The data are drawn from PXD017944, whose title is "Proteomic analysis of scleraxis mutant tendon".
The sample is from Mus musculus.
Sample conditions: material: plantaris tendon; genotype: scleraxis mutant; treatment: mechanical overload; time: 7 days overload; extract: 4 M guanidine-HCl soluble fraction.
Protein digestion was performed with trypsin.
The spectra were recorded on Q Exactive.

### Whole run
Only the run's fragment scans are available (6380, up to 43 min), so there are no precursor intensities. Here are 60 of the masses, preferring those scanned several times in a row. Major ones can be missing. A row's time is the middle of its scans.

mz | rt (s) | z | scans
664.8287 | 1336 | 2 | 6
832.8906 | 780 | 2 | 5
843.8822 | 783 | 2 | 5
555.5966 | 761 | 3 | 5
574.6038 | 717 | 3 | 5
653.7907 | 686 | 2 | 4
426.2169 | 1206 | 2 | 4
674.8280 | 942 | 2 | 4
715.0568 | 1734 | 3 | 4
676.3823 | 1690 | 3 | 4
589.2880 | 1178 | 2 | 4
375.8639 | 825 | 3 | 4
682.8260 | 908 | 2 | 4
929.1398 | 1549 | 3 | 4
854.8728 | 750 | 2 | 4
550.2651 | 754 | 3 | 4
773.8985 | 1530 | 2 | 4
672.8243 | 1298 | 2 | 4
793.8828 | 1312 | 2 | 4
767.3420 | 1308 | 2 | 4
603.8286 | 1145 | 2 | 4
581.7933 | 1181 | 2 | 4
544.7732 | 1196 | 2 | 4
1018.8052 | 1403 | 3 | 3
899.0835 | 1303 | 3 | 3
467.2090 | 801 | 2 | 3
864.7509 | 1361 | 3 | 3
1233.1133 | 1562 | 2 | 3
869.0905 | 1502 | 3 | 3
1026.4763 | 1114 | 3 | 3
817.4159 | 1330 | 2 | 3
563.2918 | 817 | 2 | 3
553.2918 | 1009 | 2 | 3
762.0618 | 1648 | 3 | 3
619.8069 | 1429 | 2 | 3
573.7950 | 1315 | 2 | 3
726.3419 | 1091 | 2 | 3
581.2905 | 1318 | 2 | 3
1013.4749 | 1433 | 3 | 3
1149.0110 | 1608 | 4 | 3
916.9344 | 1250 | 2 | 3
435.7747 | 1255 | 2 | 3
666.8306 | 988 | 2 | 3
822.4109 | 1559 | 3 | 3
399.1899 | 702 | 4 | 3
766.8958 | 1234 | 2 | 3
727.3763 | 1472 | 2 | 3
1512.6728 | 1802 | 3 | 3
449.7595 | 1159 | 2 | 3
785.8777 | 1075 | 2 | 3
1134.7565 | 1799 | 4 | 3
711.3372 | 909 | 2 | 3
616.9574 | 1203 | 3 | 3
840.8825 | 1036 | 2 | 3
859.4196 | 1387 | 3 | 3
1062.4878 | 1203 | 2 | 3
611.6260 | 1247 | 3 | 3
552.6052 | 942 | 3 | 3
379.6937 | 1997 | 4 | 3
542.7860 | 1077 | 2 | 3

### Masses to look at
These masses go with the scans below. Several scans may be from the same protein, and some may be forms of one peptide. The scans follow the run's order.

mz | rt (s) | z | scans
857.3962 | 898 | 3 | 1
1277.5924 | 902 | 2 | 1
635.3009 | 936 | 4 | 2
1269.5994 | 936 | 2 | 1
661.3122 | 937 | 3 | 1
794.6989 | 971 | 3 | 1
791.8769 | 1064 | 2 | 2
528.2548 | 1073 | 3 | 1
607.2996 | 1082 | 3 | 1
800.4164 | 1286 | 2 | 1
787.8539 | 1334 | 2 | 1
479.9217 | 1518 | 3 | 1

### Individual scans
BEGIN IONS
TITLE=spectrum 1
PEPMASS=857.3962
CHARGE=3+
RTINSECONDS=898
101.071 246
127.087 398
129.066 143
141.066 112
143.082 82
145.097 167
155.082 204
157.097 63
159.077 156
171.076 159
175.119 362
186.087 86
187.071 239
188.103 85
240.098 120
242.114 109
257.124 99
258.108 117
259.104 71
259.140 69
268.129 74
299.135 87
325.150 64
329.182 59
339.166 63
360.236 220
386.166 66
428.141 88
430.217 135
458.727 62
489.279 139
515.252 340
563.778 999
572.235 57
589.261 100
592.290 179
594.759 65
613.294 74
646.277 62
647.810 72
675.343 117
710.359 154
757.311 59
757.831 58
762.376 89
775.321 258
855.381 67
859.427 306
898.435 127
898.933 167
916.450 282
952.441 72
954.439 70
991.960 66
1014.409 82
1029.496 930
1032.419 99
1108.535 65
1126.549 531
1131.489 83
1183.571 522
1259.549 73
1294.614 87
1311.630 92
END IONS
Top hit: no reliable match

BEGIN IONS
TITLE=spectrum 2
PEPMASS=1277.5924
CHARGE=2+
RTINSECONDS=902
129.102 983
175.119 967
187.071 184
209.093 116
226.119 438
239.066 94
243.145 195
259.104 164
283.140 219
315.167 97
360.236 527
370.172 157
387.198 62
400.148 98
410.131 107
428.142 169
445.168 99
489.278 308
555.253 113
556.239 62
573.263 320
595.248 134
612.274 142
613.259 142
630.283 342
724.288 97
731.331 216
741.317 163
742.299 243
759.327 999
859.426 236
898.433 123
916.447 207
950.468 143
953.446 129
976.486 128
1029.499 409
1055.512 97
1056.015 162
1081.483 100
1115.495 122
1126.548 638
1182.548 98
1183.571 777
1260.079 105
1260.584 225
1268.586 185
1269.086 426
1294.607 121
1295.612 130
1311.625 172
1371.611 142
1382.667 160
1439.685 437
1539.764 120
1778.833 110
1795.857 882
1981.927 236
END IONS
Top hit: GESGNKGEP[+15.9949]GSVGAQGPP[+15.9949]GPSGEEGKR (favoured)
Explained peaks: 759.327 is b8, 175.119 is y1, 1795.857 is y19, 1183.571 is y12, 1126.548 is y11, 360.236 is y3, 1439.685 is y15, 1269.086 is precursor-NH3^2+, 1029.499 is y10, 630.283 is b7, 573.263 is b6, 489.278 is y4, 742.299 is b8-NH3, 859.426 is y8, 1981.927 is y21, 283.140 is internal-QGP, 731.331 is a8, 916.447 is y9, 243.145 is internal-NK, 1268.586 is precursor-H2O^2+, 187.071 is b2, 1311.625 is y13, 428.142 is b5-NH3, 259.104 is internal-SGN, 741.317 is b8-H2O, 1056.015 is y22^2+ 13C, 1382.667 is y14, 612.274 is b7-H2O, 1371.611 is b15, 613.259 is b7-NH3, 1295.612 is y13-NH3 13C, 898.433 is y19^2+, 1115.495 is b12, 1294.607 is y13-NH3, 555.253 is b6-H2O, 1778.833 is y19-NH3, 445.168 is b5, 315.167 is internal-KGE, 1055.512 is y22^2+, 387.198 is internal-SGNK, 556.239 is b6-NH3

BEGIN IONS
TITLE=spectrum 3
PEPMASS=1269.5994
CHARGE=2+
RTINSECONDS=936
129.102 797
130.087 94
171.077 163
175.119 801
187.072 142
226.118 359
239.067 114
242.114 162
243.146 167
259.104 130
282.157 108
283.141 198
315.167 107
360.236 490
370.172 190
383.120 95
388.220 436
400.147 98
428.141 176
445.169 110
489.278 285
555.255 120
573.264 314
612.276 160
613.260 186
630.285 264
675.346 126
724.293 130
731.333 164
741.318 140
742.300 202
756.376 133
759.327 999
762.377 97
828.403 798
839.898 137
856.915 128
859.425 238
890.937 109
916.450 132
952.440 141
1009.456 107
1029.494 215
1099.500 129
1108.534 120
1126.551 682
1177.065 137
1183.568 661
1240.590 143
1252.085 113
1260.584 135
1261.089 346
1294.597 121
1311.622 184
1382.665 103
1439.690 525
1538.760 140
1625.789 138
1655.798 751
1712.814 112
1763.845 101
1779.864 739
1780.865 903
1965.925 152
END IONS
Top hit: GESGNKGEPGSVGAQGPP[+15.9949]GPSGEEGKR (probable)
Explained peaks: 759.327 is b8, 1780.865 is y19 13C, 175.119 is y1, 1779.864 is y19, 1126.551 is y11, 1183.568 is y12, 1439.690 is y15, 360.236 is y3, 1261.089 is precursor-NH3^2+, 573.264 is b6, 489.278 is y4, 630.285 is b7, 859.425 is y8, 1029.494 is y10, 742.300 is b8-NH3, 283.141 is internal-QGP, 613.260 is b7-NH3, 1311.622 is y13, 428.141 is b5-NH3, 243.146 is internal-NK, 731.333 is a8, 171.077 is internal-P[+15.9949]G, 242.114 is internal-PGS, 612.276 is b7-H2O, 1965.925 is y21, 187.072 is b2, 741.318 is b8-H2O, 1538.760 is y16, 1625.789 is y17, 1260.584 is precursor-H2O^2+, 916.450 is y9, 259.104 is internal-SGN, 1099.500 is b12, 675.346 is y6, 1294.597 is y13-NH3, 555.255 is b6-H2O, 1108.534 is y11-H2O, 445.169 is b5, 315.167 is internal-KGE, 1382.665 is y14, 762.377 is y7

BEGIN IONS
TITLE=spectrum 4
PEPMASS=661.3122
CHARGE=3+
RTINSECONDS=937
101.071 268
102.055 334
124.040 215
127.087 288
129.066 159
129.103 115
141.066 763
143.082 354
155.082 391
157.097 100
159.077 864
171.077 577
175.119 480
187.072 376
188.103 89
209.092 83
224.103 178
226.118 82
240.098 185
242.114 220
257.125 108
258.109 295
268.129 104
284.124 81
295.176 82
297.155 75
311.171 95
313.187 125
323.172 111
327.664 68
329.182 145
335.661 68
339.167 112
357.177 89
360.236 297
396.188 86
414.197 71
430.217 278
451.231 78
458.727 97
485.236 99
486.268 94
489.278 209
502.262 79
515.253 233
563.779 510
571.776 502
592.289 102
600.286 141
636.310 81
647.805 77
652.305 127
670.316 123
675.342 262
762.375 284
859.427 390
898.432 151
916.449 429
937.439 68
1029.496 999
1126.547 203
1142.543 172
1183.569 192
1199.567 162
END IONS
Compared with scan 3, the neutral mass is about 556.27 Da lighter. The peaks in common include scan 3's y4, y6, y7, y8, y9, y10, y11 and y12.
Top hit: GEP[+15.9949]GSVGAQGPP[+15.9949]GPSGEEGKR (uncertain); else GEPGSVGAQGP[+15.9949]P[+15.9949]GPSGEEGKR (outside chance)
Explained peaks (first sequence): 1029.496 is y10, 159.077 is a2, 171.077 is internal-P[+15.9949]G, 563.779 is y11^2+, 175.119 is y1, 916.449 is y9, 155.082 is internal-GP, 859.427 is y8, 187.072 is b2, 143.082 is internal-P[+15.9949]G-CO, 102.055 is imm E, 360.236 is y3, 258.109 is internal-P[+15.9949]GS, 127.087 is internal-GP-CO, 762.375 is y7, 430.217 is y8^2+, 101.071 is imm Q, 675.342 is y6, 515.253 is y10^2+, 242.114 is internal-GPS, 489.278 is y4, 1126.547 is y11, 1183.569 is y12, 240.098 is internal-P[+15.9949]GS-H2O, 224.103 is internal-GPS-H2O, 129.066 is internal-GA, 898.432 is y19^2+, 129.103 is internal-VG-CO, 257.125 is internal-GAQ, 268.129 is internal-GPP[+15.9949], 592.289 is y12^2+, 157.097 is internal-VG, 485.236 is internal-P[+15.9949]GSVGA, 458.727 is y9^2+, 357.177 is internal-P[+15.9949]GSV, 396.188 is internal-QGPP[+15.9949], 647.805 is y13-NH3^2+, 414.197 is internal-P[+15.9949]GSVG

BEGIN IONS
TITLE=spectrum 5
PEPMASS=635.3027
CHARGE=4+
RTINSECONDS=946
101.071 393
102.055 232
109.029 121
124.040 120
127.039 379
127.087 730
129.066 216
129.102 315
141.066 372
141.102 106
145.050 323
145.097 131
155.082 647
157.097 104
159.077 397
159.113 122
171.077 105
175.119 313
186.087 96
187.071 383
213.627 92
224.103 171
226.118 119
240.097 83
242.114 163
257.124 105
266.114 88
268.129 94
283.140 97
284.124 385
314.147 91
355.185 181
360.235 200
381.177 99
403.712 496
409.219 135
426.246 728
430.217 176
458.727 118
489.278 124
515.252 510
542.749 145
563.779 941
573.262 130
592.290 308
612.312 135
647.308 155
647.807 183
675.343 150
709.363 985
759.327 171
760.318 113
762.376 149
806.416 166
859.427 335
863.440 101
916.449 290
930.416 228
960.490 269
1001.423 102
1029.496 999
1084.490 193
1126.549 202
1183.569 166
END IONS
Same neutral mass as scan 3, in a different charge state and at about the same time. Recurring here: that scan's y4, y6, y7, y8, y9, y10, y11 and y12.
Top hit: GESGNKGEPGSVGAQGPP[+15.9949]GPSGEEGKR (probable)
Explained peaks: 1029.496 is y10, 563.779 is y11^2+, 515.252 is y10^2+, 159.077 is a2, 101.071 is imm Q, 284.124 is internal-GEP, 187.071 is b2, 859.427 is y8, 175.119 is y1, 592.290 is y12^2+, 916.449 is y9, 102.055 is imm E, 1126.549 is y11, 360.235 is y3, 647.807 is y13-NH3^2+, 430.217 is y8^2+, 759.327 is b8, 224.103 is internal-PGS-H2O, 1183.569 is y12, 242.114 is internal-PGS, 647.308 is y13-H2O^2+, 675.343 is y6, 762.376 is y7, 573.262 is b6, 489.278 is y4, 458.727 is y9^2+, 257.124 is internal-GAQ, 283.140 is internal-QGP, 268.129 is internal-GPP[+15.9949], 314.147 is internal-GAQG, 266.114 is internal-GEP-H2O

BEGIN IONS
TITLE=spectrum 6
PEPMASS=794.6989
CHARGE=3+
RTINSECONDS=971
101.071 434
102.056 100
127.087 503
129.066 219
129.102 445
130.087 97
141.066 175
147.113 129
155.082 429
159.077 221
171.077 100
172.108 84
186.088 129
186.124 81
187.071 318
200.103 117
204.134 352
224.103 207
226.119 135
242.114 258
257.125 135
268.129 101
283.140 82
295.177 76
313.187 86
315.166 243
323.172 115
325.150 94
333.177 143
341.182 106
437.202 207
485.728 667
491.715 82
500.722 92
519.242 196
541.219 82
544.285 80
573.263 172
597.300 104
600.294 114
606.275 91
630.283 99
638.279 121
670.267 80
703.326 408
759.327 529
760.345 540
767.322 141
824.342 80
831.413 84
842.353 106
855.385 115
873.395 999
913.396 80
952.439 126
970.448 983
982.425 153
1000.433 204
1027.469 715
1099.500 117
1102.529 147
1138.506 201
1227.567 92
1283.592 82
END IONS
Compared with scan 5, the neutral mass is about 156.11 Da lighter. Shared peaks include that scan's b2, b6 and b8. Moved by the same mass: scan 5's y3 to 204.134 (y2 here), y4 to 333.177 (y3 here), y6 to 519.242 (y5 here), y7 to 606.275 (y6 here), y8 to 703.326 (y7 here).
Top hit: GESGNKGEPGSVGAQGPP[+15.9949]GPSGEEGK (probable)
Explained peaks: 873.395 is y9, 970.448 is y10, 1027.469 is y11, 485.728 is y10^2+, 760.345 is y8, 759.327 is b8, 127.087 is internal-PG-CO, 129.102 is y1-H2O, 101.071 is imm Q, 155.082 is internal-PG, 703.326 is y7, 204.134 is y2, 187.071 is b2, 242.114 is internal-PGS, 315.166 is y3-H2O, 159.077 is a2, 129.066 is internal-GA, 224.103 is internal-PGS-H2O, 437.202 is y9^2+, 1000.433 is b11, 1138.506 is b13-H2O, 519.242 is y5, 573.263 is b6, 982.425 is b11-H2O, 333.177 is y3, 257.125 is internal-GAQ, 147.113 is y1, 186.088 is internal-QG, 952.439 is y10-H2O, 200.103 is internal-AQ, 1099.500 is b12, 855.385 is y9-H2O, 341.182 is internal-PGSV, 268.129 is internal-GPP[+15.9949], 102.056 is imm E, 171.077 is internal-P[+15.9949]G, 630.283 is b7, 130.087 is y1-NH3, 325.150 is internal-GPP[+15.9949]G, 1227.567 is b14, 500.722 is b11^2+, 606.275 is y6, 172.108 is internal-AQ-CO, 283.140 is internal-QGP, 491.715 is b11-H2O^2+, 1283.592 is y14, 186.124 is y2-H2O, 913.396 is b10

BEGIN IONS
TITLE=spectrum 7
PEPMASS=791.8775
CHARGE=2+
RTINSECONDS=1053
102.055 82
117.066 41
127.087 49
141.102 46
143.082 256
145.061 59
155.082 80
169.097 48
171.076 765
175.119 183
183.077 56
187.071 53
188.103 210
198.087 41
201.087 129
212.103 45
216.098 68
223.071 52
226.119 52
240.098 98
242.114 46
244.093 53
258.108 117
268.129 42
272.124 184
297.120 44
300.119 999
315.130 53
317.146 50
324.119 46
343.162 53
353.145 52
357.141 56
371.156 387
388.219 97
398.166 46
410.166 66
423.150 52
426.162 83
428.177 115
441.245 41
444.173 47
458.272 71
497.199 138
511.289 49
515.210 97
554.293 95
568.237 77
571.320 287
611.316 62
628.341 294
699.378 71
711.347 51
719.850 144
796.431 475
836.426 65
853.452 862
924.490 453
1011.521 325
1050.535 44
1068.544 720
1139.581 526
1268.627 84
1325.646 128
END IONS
Top hit: GSP[+15.9949]GEAGSAGPAGP[+15.9949]P[+15.9949]GLR (favoured)
Explained peaks: 300.119 is internal-P[+15.9949]GE, 853.452 is y9, 171.076 is internal-P[+15.9949]G, 1068.544 is y12, 1139.581 is y13, 796.431 is y8, 924.490 is y10, 371.156 is internal-P[+15.9949]GEA, 1011.521 is y11, 628.341 is y6, 571.320 is y5, 143.082 is internal-P[+15.9949]G-CO, 175.119 is y1, 719.850 is y16^2+, 497.199 is b6-H2O, 201.087 is internal-SP[+15.9949], 1325.646 is y15, 258.108 is b3, 428.177 is internal-P[+15.9949]GEAG, 240.098 is b3-H2O, 515.210 is b6, 554.293 is y5-NH3, 1268.627 is y14, 426.162 is b5-H2O, 102.055 is imm E, 155.082 is internal-GP, 699.378 is y7, 458.272 is y4, 216.098 is internal-AGS, 836.426 is y9-NH3, 611.316 is y6-NH3, 145.061 is b2, 183.077 is internal-SP[+15.9949]-H2O, 315.130 is b4, 187.071 is internal-GE, 226.119 is internal-AGP, 127.087 is internal-GP-CO, 169.097 is internal-PA, 444.173 is b5, 242.114 is internal-AGP[+15.9949], 141.102 is internal-PA-CO, 1050.535 is y12-H2O, 297.120 is b4-H2O, 441.245 is y4-NH3, 198.087 is internal-AGS-H2O, 117.066 is a2

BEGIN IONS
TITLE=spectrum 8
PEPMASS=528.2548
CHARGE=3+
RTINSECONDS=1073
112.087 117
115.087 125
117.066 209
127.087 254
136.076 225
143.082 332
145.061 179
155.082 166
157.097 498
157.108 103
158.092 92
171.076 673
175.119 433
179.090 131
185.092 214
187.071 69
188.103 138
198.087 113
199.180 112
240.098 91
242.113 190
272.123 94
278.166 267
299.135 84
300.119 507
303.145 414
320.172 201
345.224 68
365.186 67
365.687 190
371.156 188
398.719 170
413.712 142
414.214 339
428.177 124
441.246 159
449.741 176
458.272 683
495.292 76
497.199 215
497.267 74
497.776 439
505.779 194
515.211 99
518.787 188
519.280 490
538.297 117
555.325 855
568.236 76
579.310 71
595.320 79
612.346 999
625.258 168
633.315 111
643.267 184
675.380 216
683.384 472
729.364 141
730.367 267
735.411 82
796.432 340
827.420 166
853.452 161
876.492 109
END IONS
Top hit: GSP[+15.9949]GEAGSAGP[+15.9949]AGPP[+15.9949]GLR (outside chance)
Explained peaks: 612.346 is y6, 555.325 is y5, 458.272 is y4, 300.119 is internal-P[+15.9949]GE, 683.384 is y7, 175.119 is y1, 796.432 is y8, 278.166 is y5^2+, 497.199 is b6-H2O, 117.066 is a2, 242.113 is internal-AGP[+15.9949], 371.156 is internal-P[+15.9949]GEA, 145.061 is b2, 398.719 is y8^2+, 853.452 is y9, 441.246 is y4-NH3, 428.177 is internal-P[+15.9949]GEAG, 112.087 is imm R-NH3, 538.297 is y5-NH3, 157.108 is y1-H2O, 515.211 is b6, 158.092 is y1-NH3, 240.098 is b3-H2O, 299.135 is internal-GP[+15.9949]AG, 595.320 is y6-NH3, 345.224 is y3

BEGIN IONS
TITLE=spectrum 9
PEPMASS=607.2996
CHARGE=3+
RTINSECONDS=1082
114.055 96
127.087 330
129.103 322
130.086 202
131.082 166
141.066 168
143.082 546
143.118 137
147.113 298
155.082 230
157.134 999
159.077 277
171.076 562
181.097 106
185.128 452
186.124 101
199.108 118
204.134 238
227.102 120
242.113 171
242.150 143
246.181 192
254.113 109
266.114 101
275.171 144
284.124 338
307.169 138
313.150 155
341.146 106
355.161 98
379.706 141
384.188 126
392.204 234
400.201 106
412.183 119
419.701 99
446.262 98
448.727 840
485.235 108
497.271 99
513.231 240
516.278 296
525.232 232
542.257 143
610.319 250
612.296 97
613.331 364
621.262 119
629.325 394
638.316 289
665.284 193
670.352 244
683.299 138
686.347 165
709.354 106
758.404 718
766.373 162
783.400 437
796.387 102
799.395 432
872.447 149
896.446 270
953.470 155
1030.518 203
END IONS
Top hit: TGP[+15.9949]P[+15.9949]GPSGIAGP[+15.9949]P[+15.9949]GPP[+15.9949]GAAGK (uncertain); else TGP[+15.9949]P[+15.9949]GPSGIAGPP[+15.9949]GP[+15.9949]P[+15.9949]GAAGK (outside chance); else TGPP[+15.9949]GP[+15.9949]SGIAGP[+15.9949]P[+15.9949]GPP[+15.9949]GAAGK (outside chance)
Explained peaks (first sequence): 448.727 is y10^2+, 783.400 is y9, 613.331 is y7, 284.124 is internal-GP[+15.9949]P[+15.9949], 129.103 is y1-H2O, 147.113 is y1, 516.278 is y6, 159.077 is b2, 896.446 is y10, 670.352 is y8, 204.134 is y2, 392.204 is y9^2+, 525.232 is internal-P[+15.9949]P[+15.9949]GPSG, 130.086 is y1-NH3, 665.284 is b8-H2O, 242.113 is internal-GPS, 141.066 is b2-H2O, 131.082 is a2, 766.373 is y9-NH3, 313.150 is internal-P[+15.9949]GAA, 953.470 is y11, 275.171 is y3, 242.150 is internal-GIA, 683.299 is b8, 307.169 is y7^2+, 412.183 is internal-P[+15.9949]GPSG, 254.113 is b3-H2O, 709.354 is y17-H2O^2+, 341.146 is internal-GP[+15.9949]P[+15.9949]G, 796.387 is b9, 186.124 is y2-H2O, 355.161 is internal-P[+15.9949]GPS

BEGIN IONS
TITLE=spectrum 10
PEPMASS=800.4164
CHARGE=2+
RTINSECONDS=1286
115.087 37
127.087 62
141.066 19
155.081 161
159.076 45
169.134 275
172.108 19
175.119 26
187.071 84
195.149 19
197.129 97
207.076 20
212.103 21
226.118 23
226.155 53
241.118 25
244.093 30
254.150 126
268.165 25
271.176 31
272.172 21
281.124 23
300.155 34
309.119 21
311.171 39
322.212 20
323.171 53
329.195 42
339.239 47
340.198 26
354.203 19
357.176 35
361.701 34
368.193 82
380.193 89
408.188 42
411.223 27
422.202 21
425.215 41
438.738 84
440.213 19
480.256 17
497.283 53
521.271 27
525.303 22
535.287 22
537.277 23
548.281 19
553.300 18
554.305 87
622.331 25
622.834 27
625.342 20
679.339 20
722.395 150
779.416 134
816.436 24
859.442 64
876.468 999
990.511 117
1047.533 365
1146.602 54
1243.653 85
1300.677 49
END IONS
Top hit: GELGPVGNPGPAGPAGPR (secure)
Explained peaks: 876.468 is y10, 1047.533 is y12, 169.134 is internal-PV-CO, 155.081 is internal-GP, 722.395 is y8, 779.416 is y9, 254.150 is internal-GPV, 990.511 is y11, 197.129 is internal-PV, 380.193 is internal-PGPAG, 554.305 is y6, 1243.653 is y14, 438.738 is y10^2+, 187.071 is b2, 368.193 is internal-PVGN, 859.442 is y10-NH3, 127.087 is internal-GP-CO, 1146.602 is y13, 497.283 is y5, 323.171 is internal-PGPA, 1300.677 is y15, 159.076 is a2, 329.195 is y3, 311.171 is internal-GPVG, 357.176 is b4, 300.155 is b3, 622.834 is y14^2+ 13C, 175.119 is y1, 268.165 is internal-LGP, 622.331 is y14^2+, 226.118 is internal-GPA, 537.277 is y6-NH3, 535.287 is b6-H2O, 525.303 is a6, 212.103 is internal-NP, 272.172 is y2, 625.342 is y7, 553.300 is b6, 480.256 is y5-NH3

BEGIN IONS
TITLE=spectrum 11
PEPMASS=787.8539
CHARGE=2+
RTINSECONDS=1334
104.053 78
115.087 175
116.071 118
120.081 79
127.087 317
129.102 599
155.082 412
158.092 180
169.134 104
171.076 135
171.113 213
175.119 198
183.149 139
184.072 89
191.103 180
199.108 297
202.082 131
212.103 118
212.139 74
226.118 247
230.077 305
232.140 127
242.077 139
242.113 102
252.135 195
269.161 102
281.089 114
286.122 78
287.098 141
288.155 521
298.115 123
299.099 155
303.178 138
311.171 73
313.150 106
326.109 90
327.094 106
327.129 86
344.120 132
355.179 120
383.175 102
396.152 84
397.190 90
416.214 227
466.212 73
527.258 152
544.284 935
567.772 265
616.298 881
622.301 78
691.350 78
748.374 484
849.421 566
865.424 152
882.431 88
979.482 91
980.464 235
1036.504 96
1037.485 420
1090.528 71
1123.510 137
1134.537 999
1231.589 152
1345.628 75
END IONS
Top hit: [+57.0215]-GDGGPPGMTGFP[+15.9949]GAAGR (favoured)
Explained peaks: 1134.537 is y12, 544.284 is y6, 616.298 is y13^2+, 849.421 is y9, 748.374 is y8, 1037.485 is y11, 155.082 is internal-GP, 127.087 is internal-GP-CO, 230.077 is b2, 567.772 is y12^2+, 980.464 is y10, 175.119 is y1, 252.135 is internal-GPP, 158.092 is y1-NH3, 527.258 is y6-NH3, 1231.589 is y13, 287.098 is b3, 303.178 is y3, 171.076 is internal-P[+15.9949]G, 344.120 is b4, 202.082 is a2, 232.140 is y2, 212.103 is internal-GGP, 313.150 is internal-P[+15.9949]GAA, 242.113 is internal-P[+15.9949]GA, 383.175 is internal-PPGM, 326.109 is b4-H2O, 327.129 is internal-DGGP, 120.081 is imm F, 104.053 is imm M, 286.122 is internal-PGM, 691.350 is y7, 1345.628 is y15

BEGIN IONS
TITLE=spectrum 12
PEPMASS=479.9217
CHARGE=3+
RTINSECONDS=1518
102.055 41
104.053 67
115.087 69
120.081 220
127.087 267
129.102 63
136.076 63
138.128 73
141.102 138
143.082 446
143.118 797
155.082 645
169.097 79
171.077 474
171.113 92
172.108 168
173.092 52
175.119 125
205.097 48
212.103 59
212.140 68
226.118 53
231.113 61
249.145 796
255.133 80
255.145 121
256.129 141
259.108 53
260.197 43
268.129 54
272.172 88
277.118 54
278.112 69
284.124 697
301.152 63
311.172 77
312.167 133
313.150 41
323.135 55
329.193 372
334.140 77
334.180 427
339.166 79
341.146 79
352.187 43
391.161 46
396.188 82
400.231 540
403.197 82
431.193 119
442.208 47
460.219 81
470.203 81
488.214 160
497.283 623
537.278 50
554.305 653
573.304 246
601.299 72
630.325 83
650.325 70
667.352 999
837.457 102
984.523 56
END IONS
Top hit: GLPGEFGLP[+15.9949]GPAGPR (probable)
Explained peaks: 667.352 is y7, 143.118 is a2, 249.145 is y5^2+, 284.124 is internal-PGE, 554.305 is y6, 155.082 is internal-PG, 497.283 is y5, 400.231 is y4, 171.077 is internal-P[+15.9949]G, 143.082 is internal-P[+15.9949]G-CO, 334.180 is y7^2+, 329.193 is y3, 127.087 is internal-PG-CO, 573.304 is a6, 120.081 is imm F, 488.214 is internal-PGEFG, 141.102 is internal-PA-CO, 312.167 is y3-NH3, 175.119 is y1, 255.145 is y2-NH3, 431.193 is internal-PGEF, 837.457 is y9, 171.113 is b2, 272.172 is y2, 396.188 is internal-P[+15.9949]GPAG, 169.097 is internal-PA, 339.166 is internal-P[+15.9949]GPA, 334.140 is internal-GEF, 601.299 is b6, 650.325 is y7-NH3, 984.523 is y10, 268.129 is internal-P[+15.9949]GP, 277.118 is internal-EF, 226.118 is internal-GPA, 259.108 is internal-EF-H2O, 537.278 is y6-NH3, 205.097 is internal-FG, 391.161 is internal-GEFG, 102.055 is imm E

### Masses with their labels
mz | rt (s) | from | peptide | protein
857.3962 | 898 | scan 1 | unknown | -
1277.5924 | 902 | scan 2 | GESGNKGEP[+15.9949]GSVGAQGPP[+15.9949]GPSGEEGKR (uncertain) | Col1a2, if the peptide is right
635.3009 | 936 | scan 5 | GESGNKGEPGSVGAQGPP[+15.9949]GPSGEEGKR | Col1a2
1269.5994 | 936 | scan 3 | GESGNKGEPGSVGAQGPP[+15.9949]GPSGEEGKR | Col1a2
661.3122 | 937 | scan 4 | GEP[+15.9949]GSVGAQGPP[+15.9949]GPSGEEGKR (uncertain) | Col1a2, if the peptide is right
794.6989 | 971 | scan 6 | GESGNKGEPGSVGAQGPP[+15.9949]GPSGEEGK | Col1a2
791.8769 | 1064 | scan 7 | GSP[+15.9949]GEAGSAGPAGP[+15.9949]P[+15.9949]GLR (uncertain) | Col1a2, if the peptide is right
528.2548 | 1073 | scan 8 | GSP[+15.9949]GEAGSAGP[+15.9949]AGPP[+15.9949]GLR (only a guess) | Col1a2, if the peptide is right
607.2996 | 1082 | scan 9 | TGP[+15.9949]P[+15.9949]GPSGIAGP[+15.9949]P[+15.9949]GPP[+15.9949]GAAGK (only a guess) | Col1a2, if the peptide is right
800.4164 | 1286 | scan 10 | GELGPVGNPGPAGPAGPR | Col1a2
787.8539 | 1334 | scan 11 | [+57.0215]-GDGGPPGMTGFP[+15.9949]GAAGR (uncertain) | Col1a2, if the peptide is right
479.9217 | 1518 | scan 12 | GLPGEFGLP[+15.9949]GPAGPR | Col1a2

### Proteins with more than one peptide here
- Scans 3, 5, 6, 10 and 12: 4 peptides of Collagen alpha-2(I) chain (Col1a2, Q01149). These scans cover residues 271-288, 361-387 and 580-594 of its 1372 residues. Scans 2, 4, 7, 8, 9 and 11 may belong here too.